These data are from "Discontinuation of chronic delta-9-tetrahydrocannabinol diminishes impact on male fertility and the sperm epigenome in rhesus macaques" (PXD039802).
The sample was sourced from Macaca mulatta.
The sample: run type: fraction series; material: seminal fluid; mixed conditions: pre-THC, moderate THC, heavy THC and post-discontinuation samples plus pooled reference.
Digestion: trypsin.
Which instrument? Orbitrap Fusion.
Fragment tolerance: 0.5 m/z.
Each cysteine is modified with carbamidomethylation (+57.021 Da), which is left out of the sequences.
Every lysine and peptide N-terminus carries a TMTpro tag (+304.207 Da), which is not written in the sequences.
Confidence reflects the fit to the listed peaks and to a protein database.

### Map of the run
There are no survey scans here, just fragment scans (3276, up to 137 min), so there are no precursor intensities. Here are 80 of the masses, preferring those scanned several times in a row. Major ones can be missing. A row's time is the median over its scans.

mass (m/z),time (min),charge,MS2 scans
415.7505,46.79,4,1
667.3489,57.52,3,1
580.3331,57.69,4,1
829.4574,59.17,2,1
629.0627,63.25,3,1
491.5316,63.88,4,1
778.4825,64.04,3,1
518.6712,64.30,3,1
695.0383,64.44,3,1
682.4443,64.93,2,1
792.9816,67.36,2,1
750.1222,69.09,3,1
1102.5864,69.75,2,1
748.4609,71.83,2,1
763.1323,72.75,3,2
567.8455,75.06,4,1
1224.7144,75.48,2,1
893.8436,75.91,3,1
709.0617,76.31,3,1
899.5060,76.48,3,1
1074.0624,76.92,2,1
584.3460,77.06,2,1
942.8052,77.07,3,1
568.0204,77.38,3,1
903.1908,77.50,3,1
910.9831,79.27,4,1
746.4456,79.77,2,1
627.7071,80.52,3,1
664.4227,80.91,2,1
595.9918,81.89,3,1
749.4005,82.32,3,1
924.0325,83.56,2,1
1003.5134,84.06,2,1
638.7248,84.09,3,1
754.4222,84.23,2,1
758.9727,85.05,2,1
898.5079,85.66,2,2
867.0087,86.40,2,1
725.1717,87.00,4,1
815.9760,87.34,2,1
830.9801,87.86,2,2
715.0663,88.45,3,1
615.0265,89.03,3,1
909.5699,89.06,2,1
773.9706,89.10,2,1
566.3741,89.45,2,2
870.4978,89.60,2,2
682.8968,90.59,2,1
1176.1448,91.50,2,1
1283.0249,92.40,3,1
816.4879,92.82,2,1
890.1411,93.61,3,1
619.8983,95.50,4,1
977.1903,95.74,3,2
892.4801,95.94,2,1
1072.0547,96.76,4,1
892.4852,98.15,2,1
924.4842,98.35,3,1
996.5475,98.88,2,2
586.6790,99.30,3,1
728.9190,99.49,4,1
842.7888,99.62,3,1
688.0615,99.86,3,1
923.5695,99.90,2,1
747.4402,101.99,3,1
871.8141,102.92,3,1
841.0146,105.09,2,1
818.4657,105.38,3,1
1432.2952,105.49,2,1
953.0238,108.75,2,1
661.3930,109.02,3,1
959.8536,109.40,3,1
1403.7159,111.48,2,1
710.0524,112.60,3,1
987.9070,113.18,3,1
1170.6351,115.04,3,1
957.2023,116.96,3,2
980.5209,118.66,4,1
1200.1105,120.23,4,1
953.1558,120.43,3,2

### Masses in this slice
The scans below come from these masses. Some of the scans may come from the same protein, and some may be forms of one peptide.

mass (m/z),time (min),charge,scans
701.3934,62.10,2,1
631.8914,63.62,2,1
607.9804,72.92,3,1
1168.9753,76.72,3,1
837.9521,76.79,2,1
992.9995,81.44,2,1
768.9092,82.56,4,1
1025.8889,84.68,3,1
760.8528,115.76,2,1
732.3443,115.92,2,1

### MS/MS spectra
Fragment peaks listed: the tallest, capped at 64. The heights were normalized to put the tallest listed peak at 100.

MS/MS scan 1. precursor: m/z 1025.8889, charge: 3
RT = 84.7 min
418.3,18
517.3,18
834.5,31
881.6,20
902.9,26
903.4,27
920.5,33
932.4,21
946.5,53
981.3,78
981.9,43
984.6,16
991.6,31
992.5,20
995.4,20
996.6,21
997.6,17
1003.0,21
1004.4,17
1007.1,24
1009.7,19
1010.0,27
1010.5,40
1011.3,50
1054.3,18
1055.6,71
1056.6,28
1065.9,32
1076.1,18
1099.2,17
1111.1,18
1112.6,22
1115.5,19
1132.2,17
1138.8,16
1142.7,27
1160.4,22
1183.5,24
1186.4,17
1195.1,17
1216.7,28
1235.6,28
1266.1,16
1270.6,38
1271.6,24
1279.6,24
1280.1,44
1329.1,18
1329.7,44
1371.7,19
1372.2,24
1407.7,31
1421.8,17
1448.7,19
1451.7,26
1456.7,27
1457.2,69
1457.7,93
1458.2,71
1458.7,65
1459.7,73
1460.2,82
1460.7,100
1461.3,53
Rank 1: IVGGWECEKHSQPWQVLVASR picked at isotope +1
Chance of being right: 99%
From: Prostate-specific antigen (KLK3, P33619)
Annotation:
418.3,18 (b1)
517.3,18 (b2)
834.5,31 (b9(2+) or y18(3+))
881.6,20 (n/a)
902.9,26 (n/a)
903.4,27 (b10(2+))
920.5,33 (y13(2+))
932.4,21 (n/a)
946.5,53 (b6 or b11(2+))
981.3,78 (n/a)
981.9,43 (n/a)
984.6,16 (n/a)
991.6,31 (n/a)
992.5,20 (n/a)
995.4,20 (n/a)
996.6,21 (n/a)
997.6,17 (n/a)
1003.0,21 (n/a)
1004.4,17 (n/a)
1007.1,24 (n/a)
1009.7,19 (n/a)
1010.0,27 (n/a)
1010.5,40 (b12(2+))
1011.3,50 (n/a)
1054.3,18 (n/a)
1055.6,71 (y9)
1056.6,28 (y9+i)
1065.9,32 (n/a)
1076.1,18 (n/a)
1099.2,17 (n/a)
1111.1,18 (n/a)
1112.6,22 (n/a)
1115.5,19 (n/a)
1132.2,17 (n/a)
1138.8,16 (n/a)
1142.7,27 (n/a)
1160.4,22 (n/a)
1183.5,24 (y10)
1186.4,17 (n/a)
1195.1,17 (n/a)
1216.7,28 (n/a)
1235.6,28 (b8)
1266.1,16 (b16(2+))
1270.6,38 (y11)
1271.6,24 (y11+i)
1279.6,24 (n/a)
1280.1,44 (y19(2+))
1329.1,18 (n/a)
1329.7,44 (y20(2+))
1371.7,19 (n/a)
1372.2,24 (b18(2+))
1407.7,31 (y12)
1421.8,17 (n/a)
1448.7,19 (n/a)
1451.7,26 (n/a)
1456.7,27 (n/a)
1457.2,69 (n/a)
1457.7,93 (n/a)
1458.2,71 (n/a)
1458.7,65 (n/a)
1459.7,73 (n/a)
1460.2,82 (n/a)
1460.7,100 (n/a)
1461.3,53 (n/a)

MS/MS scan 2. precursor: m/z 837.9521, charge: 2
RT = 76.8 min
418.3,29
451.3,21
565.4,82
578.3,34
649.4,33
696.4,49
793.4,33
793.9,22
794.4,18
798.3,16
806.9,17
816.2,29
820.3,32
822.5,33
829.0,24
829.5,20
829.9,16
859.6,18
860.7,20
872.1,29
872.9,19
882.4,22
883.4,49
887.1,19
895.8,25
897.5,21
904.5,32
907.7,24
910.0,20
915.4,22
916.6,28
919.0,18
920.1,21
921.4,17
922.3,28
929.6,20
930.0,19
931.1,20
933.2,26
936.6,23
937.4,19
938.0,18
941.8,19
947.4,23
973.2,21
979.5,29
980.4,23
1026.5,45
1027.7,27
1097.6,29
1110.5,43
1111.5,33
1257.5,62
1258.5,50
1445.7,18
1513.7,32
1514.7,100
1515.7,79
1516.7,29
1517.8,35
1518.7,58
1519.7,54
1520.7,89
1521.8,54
Rank 1: LCAGSWMGGK
Chance of being right: 99%
From: Prostate-specific antigen (KLK3, P33619)
Annotation:
418.3,29 (b1)
451.3,21 (y1)
565.4,82 (y3)
578.3,34 (b2)
649.4,33 (b3)
696.4,49 (y4)
793.4,33 (b5)
793.9,22 (n/a)
794.4,18 (n/a)
798.3,16 (n/a)
806.9,17 (n/a)
816.2,29 (n/a)
820.3,32 (n/a)
822.5,33 (n/a)
829.0,24 (precursor-H2O(2+))
829.5,20 (n/a)
829.9,16 (n/a)
859.6,18 (n/a)
860.7,20 (n/a)
872.1,29 (n/a)
872.9,19 (n/a)
882.4,22 (y5)
883.4,49 (n/a)
887.1,19 (n/a)
895.8,25 (n/a)
897.5,21 (n/a)
904.5,32 (n/a)
907.7,24 (n/a)
910.0,20 (n/a)
915.4,22 (n/a)
916.6,28 (n/a)
919.0,18 (n/a)
920.1,21 (n/a)
921.4,17 (n/a)
922.3,28 (n/a)
929.6,20 (n/a)
930.0,19 (n/a)
931.1,20 (n/a)
933.2,26 (n/a)
936.6,23 (n/a)
937.4,19 (n/a)
938.0,18 (n/a)
941.8,19 (n/a)
947.4,23 (n/a)
973.2,21 (n/a)
979.5,29 (b6)
980.4,23 (b6+i)
1026.5,45 (y7)
1027.7,27 (y7+i)
1097.6,29 (y8)
1110.5,43 (b7)
1111.5,33 (b7+i)
1257.5,62 (y9)
1258.5,50 (y9+i)
1445.7,18 (n/a)
1513.7,32 (n/a)
1514.7,100 (n/a)
1515.7,79 (n/a)
1516.7,29 (n/a)
1517.8,35 (n/a)
1518.7,58 (n/a)
1519.7,54 (n/a)
1520.7,89 (n/a)
1521.8,54 (n/a)

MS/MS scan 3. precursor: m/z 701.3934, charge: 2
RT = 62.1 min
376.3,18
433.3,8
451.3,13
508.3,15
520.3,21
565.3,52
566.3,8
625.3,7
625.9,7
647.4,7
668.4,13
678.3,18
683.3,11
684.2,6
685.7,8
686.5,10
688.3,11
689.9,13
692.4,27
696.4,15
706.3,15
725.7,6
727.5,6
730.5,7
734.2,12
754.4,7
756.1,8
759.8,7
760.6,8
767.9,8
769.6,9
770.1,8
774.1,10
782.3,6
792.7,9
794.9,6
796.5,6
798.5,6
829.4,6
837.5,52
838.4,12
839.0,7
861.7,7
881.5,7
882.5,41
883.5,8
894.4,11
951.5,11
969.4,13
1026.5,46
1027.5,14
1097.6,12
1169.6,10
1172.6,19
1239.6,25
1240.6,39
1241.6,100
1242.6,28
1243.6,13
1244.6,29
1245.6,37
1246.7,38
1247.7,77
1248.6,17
Against scan 2, this peptide measures about 273.12 Da lighter. The peaks in common include scan 2's y1, y3, y4, y5 and y7. Moved by the same mass: scan 2's b3 to 376.3 (b1 here), b5 to 520.3 (b3 here), b6 to 706.3 (b4 here), b7 to 837.5 (b5 here).
Rank 1: AGSWMGGK
Chance of being right: 99%
From: Prostate-specific antigen (KLK3, P33619)
Annotation:
376.3,18 (b1)
433.3,8 (b2)
451.3,13 (y1)
508.3,15 (y2)
520.3,21 (b3)
565.3,52 (y3)
566.3,8 (y3+i)
625.3,7 (n/a)
625.9,7 (n/a)
647.4,7 (n/a)
668.4,13 (n/a)
678.3,18 (n/a)
683.3,11 (n/a)
684.2,6 (n/a)
685.7,8 (n/a)
686.5,10 (n/a)
688.3,11 (b4-H2O)
689.9,13 (n/a)
692.4,27 (precursor-H2O(2+))
696.4,15 (y4)
706.3,15 (b4)
725.7,6 (n/a)
727.5,6 (n/a)
730.5,7 (n/a)
734.2,12 (n/a)
754.4,7 (n/a)
756.1,8 (n/a)
759.8,7 (n/a)
760.6,8 (n/a)
767.9,8 (n/a)
769.6,9 (n/a)
770.1,8 (n/a)
774.1,10 (n/a)
782.3,6 (n/a)
792.7,9 (n/a)
794.9,6 (n/a)
796.5,6 (n/a)
798.5,6 (n/a)
829.4,6 (n/a)
837.5,52 (b5)
838.4,12 (b5+i)
839.0,7 (n/a)
861.7,7 (n/a)
881.5,7 (n/a)
882.5,41 (y5)
883.5,8 (y5+i)
894.4,11 (b6)
951.5,11 (b7)
969.4,13 (y6)
1026.5,46 (y7)
1027.5,14 (y7+i)
1097.6,12 (n/a)
1169.6,10 (n/a)
1172.6,19 (n/a)
1239.6,25 (n/a)
1240.6,39 (n/a)
1241.6,100 (n/a)
1242.6,28 (n/a)
1243.6,13 (n/a)
1244.6,29 (n/a)
1245.6,37 (n/a)
1246.7,38 (n/a)
1247.7,77 (n/a)
1248.6,17 (n/a)

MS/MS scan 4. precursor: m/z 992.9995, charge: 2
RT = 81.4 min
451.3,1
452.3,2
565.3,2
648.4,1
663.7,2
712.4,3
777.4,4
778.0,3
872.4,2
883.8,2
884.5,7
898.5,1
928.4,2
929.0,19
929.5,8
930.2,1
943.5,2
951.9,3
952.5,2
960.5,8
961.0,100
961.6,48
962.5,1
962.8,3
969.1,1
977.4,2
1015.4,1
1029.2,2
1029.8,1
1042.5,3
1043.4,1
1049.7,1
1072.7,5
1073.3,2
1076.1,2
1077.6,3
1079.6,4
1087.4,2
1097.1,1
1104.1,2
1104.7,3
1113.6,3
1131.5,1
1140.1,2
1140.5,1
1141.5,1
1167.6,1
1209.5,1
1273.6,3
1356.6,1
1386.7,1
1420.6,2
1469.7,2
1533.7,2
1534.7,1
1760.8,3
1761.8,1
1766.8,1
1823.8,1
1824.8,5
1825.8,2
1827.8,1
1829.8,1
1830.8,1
Relative to scan 2, the neutral mass is about 310.09 Da heavier. Recurring here: scan 2's y1 and y3. Shifted by that mass: scan 2's b7 to 1420.6 (b9 here).
Rank 1: FM[Oxidation]LCAGSWM[Oxidation]GGK
Chance of being right: 90%
From: Prostate-specific antigen (KLK3, P33619)
Annotation:
451.3,1 (y1)
452.3,2 (n/a)
565.3,2 (y3)
648.4,1 (n/a)
663.7,2 (n/a)
712.4,3 (n/a)
777.4,4 (n/a)
778.0,3 (n/a)
872.4,2 (n/a)
883.8,2 (n/a)
884.5,7 (n/a)
898.5,1 (y5)
928.4,2 (n/a)
929.0,19 (n/a)
929.5,8 (n/a)
930.2,1 (n/a)
943.5,2 (b5)
951.9,3 (n/a)
952.5,2 (n/a)
960.5,8 (n/a)
961.0,100 (n/a)
961.6,48 (n/a)
962.5,1 (n/a)
962.8,3 (n/a)
969.1,1 (n/a)
977.4,2 (n/a)
1015.4,1 (n/a)
1029.2,2 (n/a)
1029.8,1 (n/a)
1042.5,3 (y7)
1043.4,1 (y7+i)
1049.7,1 (n/a)
1072.7,5 (n/a)
1073.3,2 (n/a)
1076.1,2 (n/a)
1077.6,3 (n/a)
1079.6,4 (n/a)
1087.4,2 (n/a)
1097.1,1 (n/a)
1104.1,2 (n/a)
1104.7,3 (n/a)
1113.6,3 (y8)
1131.5,1 (n/a)
1140.1,2 (n/a)
1140.5,1 (n/a)
1141.5,1 (n/a)
1167.6,1 (n/a)
1209.5,1 (n/a)
1273.6,3 (n/a)
1356.6,1 (n/a)
1386.7,1 (n/a)
1420.6,2 (b9)
1469.7,2 (n/a)
1533.7,2 (n/a)
1534.7,1 (n/a)
1760.8,3 (n/a)
1761.8,1 (n/a)
1766.8,1 (n/a)
1823.8,1 (n/a)
1824.8,5 (n/a)
1825.8,2 (n/a)
1827.8,1 (n/a)
1829.8,1 (n/a)
1830.8,1 (n/a)

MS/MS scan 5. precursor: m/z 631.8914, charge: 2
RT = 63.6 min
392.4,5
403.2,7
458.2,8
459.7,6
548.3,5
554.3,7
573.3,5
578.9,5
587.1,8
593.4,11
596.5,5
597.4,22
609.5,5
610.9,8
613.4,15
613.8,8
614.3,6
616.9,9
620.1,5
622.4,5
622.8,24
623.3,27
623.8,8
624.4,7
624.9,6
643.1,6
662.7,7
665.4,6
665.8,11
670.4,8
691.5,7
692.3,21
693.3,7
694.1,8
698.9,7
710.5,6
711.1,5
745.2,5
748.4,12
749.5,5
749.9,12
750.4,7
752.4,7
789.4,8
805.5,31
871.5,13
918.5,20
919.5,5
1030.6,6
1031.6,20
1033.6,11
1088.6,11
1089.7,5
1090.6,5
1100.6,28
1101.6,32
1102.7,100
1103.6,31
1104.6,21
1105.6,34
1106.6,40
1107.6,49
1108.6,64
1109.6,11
Rank 1: SNSVILLGR
Chance of being right: 99%
From: Prostate-specific antigen (KLK3, P33619)
Annotation:
392.4,5 (b1)
403.2,7 (n/a)
458.2,8 (y4)
459.7,6 (n/a)
548.3,5 (n/a)
554.3,7 (y5-NH3)
573.3,5 (n/a)
578.9,5 (n/a)
587.1,8 (n/a)
593.4,11 (b3)
596.5,5 (n/a)
597.4,22 (n/a)
609.5,5 (n/a)
610.9,8 (n/a)
613.4,15 (n/a)
613.8,8 (n/a)
614.3,6 (n/a)
616.9,9 (n/a)
620.1,5 (n/a)
622.4,5 (n/a)
622.8,24 (precursor-H2O(2+))
623.3,27 (n/a)
623.8,8 (n/a)
624.4,7 (n/a)
624.9,6 (n/a)
643.1,6 (n/a)
662.7,7 (n/a)
665.4,6 (n/a)
665.8,11 (n/a)
670.4,8 (y6)
691.5,7 (n/a)
692.3,21 (b4)
693.3,7 (b4+i)
694.1,8 (n/a)
698.9,7 (n/a)
710.5,6 (n/a)
711.1,5 (n/a)
745.2,5 (n/a)
748.4,12 (n/a)
749.5,5 (n/a)
749.9,12 (n/a)
750.4,7 (n/a)
752.4,7 (n/a)
789.4,8 (n/a)
805.5,31 (b5)
871.5,13 (y8)
918.5,20 (b6)
919.5,5 (b6+i)
1030.6,6 (n/a)
1031.6,20 (b7)
1033.6,11 (n/a)
1088.6,11 (b8)
1089.7,5 (b8+i)
1090.6,5 (n/a)
1100.6,28 (n/a)
1101.6,32 (n/a)
1102.7,100 (n/a)
1103.6,31 (n/a)
1104.6,21 (n/a)
1105.6,34 (n/a)
1106.6,40 (n/a)
1107.6,49 (n/a)
1108.6,64 (n/a)
1109.6,11 (n/a)

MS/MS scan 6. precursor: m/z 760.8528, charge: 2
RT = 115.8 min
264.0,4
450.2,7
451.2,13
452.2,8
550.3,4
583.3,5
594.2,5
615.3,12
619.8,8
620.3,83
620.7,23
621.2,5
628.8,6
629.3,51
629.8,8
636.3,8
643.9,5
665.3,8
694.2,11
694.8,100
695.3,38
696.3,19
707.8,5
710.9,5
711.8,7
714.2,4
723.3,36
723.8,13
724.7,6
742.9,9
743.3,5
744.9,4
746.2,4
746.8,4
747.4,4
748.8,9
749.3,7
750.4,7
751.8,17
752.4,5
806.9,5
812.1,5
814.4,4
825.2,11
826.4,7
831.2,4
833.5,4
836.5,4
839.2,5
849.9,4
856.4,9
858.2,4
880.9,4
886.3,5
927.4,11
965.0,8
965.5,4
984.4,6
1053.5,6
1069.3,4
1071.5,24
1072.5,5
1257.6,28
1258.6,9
Rank 1: FMLCAGSWMGG
Chance of being right: 99%
From: Prostate-specific antigen (KLK3, P33619)
Annotation:
264.0,4 (y3)
450.2,7 (y4)
451.2,13 (n/a)
452.2,8 (b1)
550.3,4 (n/a)
583.3,5 (b2)
594.2,5 (y6)
615.3,12 (n/a)
619.8,8 (n/a)
620.3,83 (n/a)
620.7,23 (n/a)
621.2,5 (n/a)
628.8,6 (n/a)
629.3,51 (n/a)
629.8,8 (n/a)
636.3,8 (n/a)
643.9,5 (n/a)
665.3,8 (y7)
694.2,11 (n/a)
694.8,100 (n/a)
695.3,38 (n/a)
696.3,19 (b3)
707.8,5 (n/a)
710.9,5 (n/a)
711.8,7 (n/a)
714.2,4 (n/a)
723.3,36 (n/a)
723.8,13 (n/a)
724.7,6 (n/a)
742.9,9 (n/a)
743.3,5 (n/a)
744.9,4 (n/a)
746.2,4 (n/a)
746.8,4 (n/a)
747.4,4 (n/a)
748.8,9 (n/a)
749.3,7 (n/a)
750.4,7 (n/a)
751.8,17 (precursor-H2O(2+))
752.4,5 (n/a)
806.9,5 (n/a)
812.1,5 (n/a)
814.4,4 (n/a)
825.2,11 (y8)
826.4,7 (y8+i)
831.2,4 (n/a)
833.5,4 (n/a)
836.5,4 (n/a)
839.2,5 (n/a)
849.9,4 (n/a)
856.4,9 (b4)
858.2,4 (n/a)
880.9,4 (n/a)
886.3,5 (n/a)
927.4,11 (b5)
965.0,8 (n/a)
965.5,4 (n/a)
984.4,6 (b6)
1053.5,6 (b7-H2O)
1069.3,4 (n/a)
1071.5,24 (b7)
1072.5,5 (b7+i)
1257.6,28 (b8)
1258.6,9 (b8+i)

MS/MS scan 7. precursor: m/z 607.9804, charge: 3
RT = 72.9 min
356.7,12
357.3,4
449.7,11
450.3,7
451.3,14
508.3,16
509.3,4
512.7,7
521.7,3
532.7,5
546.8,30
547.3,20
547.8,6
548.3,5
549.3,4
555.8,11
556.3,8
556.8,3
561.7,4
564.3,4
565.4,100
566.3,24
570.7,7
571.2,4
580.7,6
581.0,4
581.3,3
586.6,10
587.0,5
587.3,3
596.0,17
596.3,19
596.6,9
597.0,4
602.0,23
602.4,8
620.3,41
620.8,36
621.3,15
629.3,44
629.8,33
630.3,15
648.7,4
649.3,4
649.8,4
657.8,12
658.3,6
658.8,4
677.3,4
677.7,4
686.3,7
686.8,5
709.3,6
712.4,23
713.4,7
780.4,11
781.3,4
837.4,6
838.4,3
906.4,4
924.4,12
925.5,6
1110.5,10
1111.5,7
Relative to scan 4, this peptide measures about 163.07 Da lighter. The peaks in common include that scan's y1 and y3. Moved by the same mass: that scan's b5 to 780.4 (b4 here).
Rank 1: MLCAGSWM[Oxidation]GGK
Chance of being right: 99%
From: Prostate-specific antigen (KLK3, P33619)
Annotation:
356.7,12 (y4(2+))
357.3,4 (n/a)
449.7,11 (y5(2+))
450.3,7 (n/a)
451.3,14 (y1)
508.3,16 (y2)
509.3,4 (y2+i)
512.7,7 (n/a)
521.7,3 (y7(2+))
532.7,5 (n/a)
546.8,30 (b7-H2O(2+))
547.3,20 (n/a)
547.8,6 (n/a)
548.3,5 (n/a)
549.3,4 (n/a)
555.8,11 (b7(2+))
556.3,8 (n/a)
556.8,3 (n/a)
561.7,4 (n/a)
564.3,4 (n/a)
565.4,100 (y3)
566.3,24 (y3+i)
570.7,7 (n/a)
571.2,4 (n/a)
580.7,6 (n/a)
581.0,4 (n/a)
581.3,3 (n/a)
586.6,10 (n/a)
587.0,5 (n/a)
587.3,3 (n/a)
596.0,17 (n/a)
596.3,19 (n/a)
596.6,9 (n/a)
597.0,4 (n/a)
602.0,23 (precursor-H2O(3+))
602.4,8 (n/a)
620.3,41 (b8-H2O(2+))
620.8,36 (n/a)
621.3,15 (n/a)
629.3,44 (b8(2+))
629.8,33 (n/a)
630.3,15 (n/a)
648.7,4 (n/a)
649.3,4 (n/a)
649.8,4 (n/a)
657.8,12 (b9(2+))
658.3,6 (n/a)
658.8,4 (n/a)
677.3,4 (n/a)
677.7,4 (n/a)
686.3,7 (b10(2+))
686.8,5 (n/a)
709.3,6 (b3)
712.4,23 (y4)
713.4,7 (y4+i)
780.4,11 (b4)
781.3,4 (b4+i)
837.4,6 (b5)
838.4,3 (b5+i)
906.4,4 (b6-H2O)
924.4,12 (b6)
925.5,6 (b6+i)
1110.5,10 (b7)
1111.5,7 (b7+i)

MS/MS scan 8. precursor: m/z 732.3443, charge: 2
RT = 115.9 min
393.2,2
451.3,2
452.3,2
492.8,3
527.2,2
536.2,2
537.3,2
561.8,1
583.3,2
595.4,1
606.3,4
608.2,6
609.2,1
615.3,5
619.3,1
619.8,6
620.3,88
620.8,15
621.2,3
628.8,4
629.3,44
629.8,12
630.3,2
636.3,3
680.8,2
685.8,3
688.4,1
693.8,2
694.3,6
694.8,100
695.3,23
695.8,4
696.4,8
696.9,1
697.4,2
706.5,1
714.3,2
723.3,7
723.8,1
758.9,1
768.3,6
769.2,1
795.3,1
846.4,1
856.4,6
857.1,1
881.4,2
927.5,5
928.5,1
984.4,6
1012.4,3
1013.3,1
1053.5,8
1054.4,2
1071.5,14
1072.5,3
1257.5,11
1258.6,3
Against scan 6, the neutral mass is about 57.02 Da lighter. Recurring here: scan 6's b3, b4, b5, b6, b7 and b8. Moved by the same mass: that scan's y4 to 393.2 (y3 here), y7 to 608.2 (y6 here), y8 to 768.3 (y7 here).
Rank 1: FMLCAGSWMG
Chance of being right: 90%
From: Prostate-specific antigen (KLK3, P33619)
Annotation:
393.2,2 (y3)
451.3,2 (n/a)
452.3,2 (n/a)
492.8,3 (n/a)
527.2,2 (n/a)
536.2,2 (n/a)
537.3,2 (n/a)
561.8,1 (n/a)
583.3,2 (n/a)
595.4,1 (n/a)
606.3,4 (n/a)
608.2,6 (y6)
609.2,1 (y6+i)
615.3,5 (n/a)
619.3,1 (n/a)
619.8,6 (n/a)
620.3,88 (n/a)
620.8,15 (n/a)
621.2,3 (n/a)
628.8,4 (n/a)
629.3,44 (n/a)
629.8,12 (n/a)
630.3,2 (n/a)
636.3,3 (n/a)
680.8,2 (n/a)
685.8,3 (n/a)
688.4,1 (n/a)
693.8,2 (n/a)
694.3,6 (n/a)
694.8,100 (n/a)
695.3,23 (n/a)
695.8,4 (n/a)
696.4,8 (b3)
696.9,1 (n/a)
697.4,2 (n/a)
706.5,1 (n/a)
714.3,2 (n/a)
723.3,7 (precursor-H2O(2+))
723.8,1 (n/a)
758.9,1 (n/a)
768.3,6 (y7)
769.2,1 (y7+i)
795.3,1 (n/a)
846.4,1 (n/a)
856.4,6 (b4)
857.1,1 (n/a)
881.4,2 (n/a)
927.5,5 (b5)
928.5,1 (b5+i)
984.4,6 (b6)
1012.4,3 (y9)
1013.3,1 (y9+i)
1053.5,8 (b7-H2O)
1054.4,2 (b7-H2O+i)
1071.5,14 (b7)
1072.5,3 (b7+i)
1257.5,11 (b8)
1258.6,3 (b8+i)

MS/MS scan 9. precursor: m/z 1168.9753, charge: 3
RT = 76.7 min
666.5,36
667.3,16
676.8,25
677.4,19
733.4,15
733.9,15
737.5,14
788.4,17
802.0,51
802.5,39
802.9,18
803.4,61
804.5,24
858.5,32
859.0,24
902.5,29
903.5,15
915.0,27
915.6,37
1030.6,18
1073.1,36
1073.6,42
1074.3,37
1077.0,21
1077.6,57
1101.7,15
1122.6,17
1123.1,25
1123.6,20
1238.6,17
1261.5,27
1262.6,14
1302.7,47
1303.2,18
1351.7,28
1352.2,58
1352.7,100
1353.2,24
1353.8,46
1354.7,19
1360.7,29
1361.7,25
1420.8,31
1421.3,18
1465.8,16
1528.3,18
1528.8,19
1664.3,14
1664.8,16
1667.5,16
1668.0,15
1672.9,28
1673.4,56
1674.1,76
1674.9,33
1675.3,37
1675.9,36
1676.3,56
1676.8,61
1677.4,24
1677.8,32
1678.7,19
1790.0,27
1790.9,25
Rank 1: KLQCVDLHIISNDVCAQVHSQK
Chance of being right: 99%
From: Prostate-specific antigen (KLK3, P33619)
Annotation:
666.5,36 (y3)
667.3,16 (y3+i)
676.8,25 (n/a)
677.4,19 (n/a)
733.4,15 (n/a)
733.9,15 (b7(2+))
737.5,14 (b1)
788.4,17 (n/a)
802.0,51 (b8(2+))
802.5,39 (n/a)
802.9,18 (n/a)
803.4,61 (y4)
804.5,24 (y4+i)
858.5,32 (b9(2+))
859.0,24 (n/a)
902.5,29 (y5)
903.5,15 (y5+i)
915.0,27 (b10(2+))
915.6,37 (n/a)
1030.6,18 (y6)
1073.1,36 (n/a)
1073.6,42 (b13(2+))
1074.3,37 (n/a)
1077.0,21 (y16(2+))
1077.6,57 (n/a)
1101.7,15 (y7)
1122.6,17 (n/a)
1123.1,25 (b14(2+))
1123.6,20 (n/a)
1238.6,17 (b16(2+))
1261.5,27 (y8)
1262.6,14 (y8+i)
1302.7,47 (b17(2+))
1303.2,18 (n/a)
1351.7,28 (b18(2+))
1352.2,58 (n/a)
1352.7,100 (b6)
1353.2,24 (n/a)
1353.8,46 (n/a)
1354.7,19 (n/a)
1360.7,29 (y9)
1361.7,25 (y9+i)
1420.8,31 (b19(2+))
1421.3,18 (n/a)
1465.8,16 (b7)
1528.3,18 (n/a)
1528.8,19 (n/a)
1664.3,14 (n/a)
1664.8,16 (n/a)
1667.5,16 (n/a)
1668.0,15 (n/a)
1672.9,28 (n/a)
1673.4,56 (n/a)
1674.1,76 (n/a)
1674.9,33 (n/a)
1675.3,37 (n/a)
1675.9,36 (n/a)
1676.3,56 (n/a)
1676.8,61 (y12)
1677.4,24 (n/a)
1677.8,32 (n/a)
1678.7,19 (n/a)
1790.0,27 (y13)
1790.9,25 (y13+i)

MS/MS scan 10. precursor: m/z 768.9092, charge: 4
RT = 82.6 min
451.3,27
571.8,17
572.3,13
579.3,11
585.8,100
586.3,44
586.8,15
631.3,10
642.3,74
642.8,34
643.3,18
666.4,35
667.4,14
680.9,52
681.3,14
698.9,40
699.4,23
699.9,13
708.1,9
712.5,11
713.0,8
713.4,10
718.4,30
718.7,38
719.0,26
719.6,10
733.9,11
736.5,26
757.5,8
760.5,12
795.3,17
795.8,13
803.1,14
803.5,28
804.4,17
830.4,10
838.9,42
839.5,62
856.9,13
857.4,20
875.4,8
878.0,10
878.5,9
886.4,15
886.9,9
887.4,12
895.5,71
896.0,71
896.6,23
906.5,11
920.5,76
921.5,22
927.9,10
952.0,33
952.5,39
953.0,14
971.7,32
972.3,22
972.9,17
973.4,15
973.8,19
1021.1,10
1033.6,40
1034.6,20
Against scan 9, the neutral mass is about 432.30 Da lighter. Shared peaks include scan 9's y3 and y4. Moved by the same mass, divided by the ion's charge: that scan's b6 to 920.5 (b5 here), b7 to 1033.6 (b6 here), b8(2+) to 585.8 (b7(2+) here), b9(2+) to 642.3 (b8(2+) here), b10(2+) to 698.9 (b9(2+) here).
Rank 1: LQCVDLHIISNDVCAQVHSQK
Chance of being right: 99%
From: Prostate-specific antigen (KLK3, P33619)
Annotation:
451.3,27 (y1)
571.8,17 (n/a)
572.3,13 (n/a)
579.3,11 (y2)
585.8,100 (b7(2+))
586.3,44 (n/a)
586.8,15 (n/a)
631.3,10 (n/a)
642.3,74 (b8(2+))
642.8,34 (n/a)
643.3,18 (n/a)
666.4,35 (y3)
667.4,14 (y3+i)
680.9,52 (y15(3+) or y9(2+))
681.3,14 (n/a)
698.9,40 (b9(2+))
699.4,23 (n/a)
699.9,13 (n/a)
708.1,9 (n/a)
712.5,11 (n/a)
713.0,8 (n/a)
713.4,10 (n/a)
718.4,30 (n/a)
718.7,38 (y16(3+))
719.0,26 (n/a)
719.6,10 (n/a)
733.9,11 (n/a)
736.5,26 (n/a)
757.5,8 (n/a)
760.5,12 (n/a)
795.3,17 (y11(2+))
795.8,13 (n/a)
803.1,14 (n/a)
803.5,28 (y4)
804.4,17 (y4+i)
830.4,10 (n/a)
838.9,42 (y12(2+))
839.5,62 (n/a)
856.9,13 (b12(2+))
857.4,20 (n/a)
875.4,8 (n/a)
878.0,10 (n/a)
878.5,9 (n/a)
886.4,15 (n/a)
886.9,9 (n/a)
887.4,12 (n/a)
895.5,71 (y13(2+))
896.0,71 (n/a)
896.6,23 (n/a)
906.5,11 (b13(2+))
920.5,76 (b5)
921.5,22 (b5+i)
927.9,10 (n/a)
952.0,33 (n/a)
952.5,39 (y14(2+))
953.0,14 (n/a)
971.7,32 (n/a)
972.3,22 (n/a)
972.9,17 (n/a)
973.4,15 (n/a)
973.8,19 (n/a)
1021.1,10 (n/a)
1033.6,40 (b6)
1034.6,20 (b6+i)

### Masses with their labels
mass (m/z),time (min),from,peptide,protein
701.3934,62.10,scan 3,AGSWMGGK,KLK3
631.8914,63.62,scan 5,SNSVILLGR,KLK3
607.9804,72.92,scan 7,MLCAGSWM[Oxidation]GGK,KLK3
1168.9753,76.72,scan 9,KLQCVDLHIISNDVCAQVHSQK,KLK3
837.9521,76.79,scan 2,LCAGSWMGGK,KLK3
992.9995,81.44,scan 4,FM[Oxidation]LCAGSWM[Oxidation]GGK,KLK3
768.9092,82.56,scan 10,LQCVDLHIISNDVCAQVHSQK,KLK3
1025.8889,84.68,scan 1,IVGGWECEKHSQPWQVLVASR picked at isotope +1,KLK3
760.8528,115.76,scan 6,FMLCAGSWMGG,KLK3
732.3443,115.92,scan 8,FMLCAGSWMG,KLK3

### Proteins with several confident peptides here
- Scans 1, 2, 3, 4, 5, 6, 7, 8, 9 and 10: 10 peptides of Prostate-specific antigen (KLK3, P33619). These scans cover residues 25-45, 69-77, 170-191 and 195-206 of its 261 residues.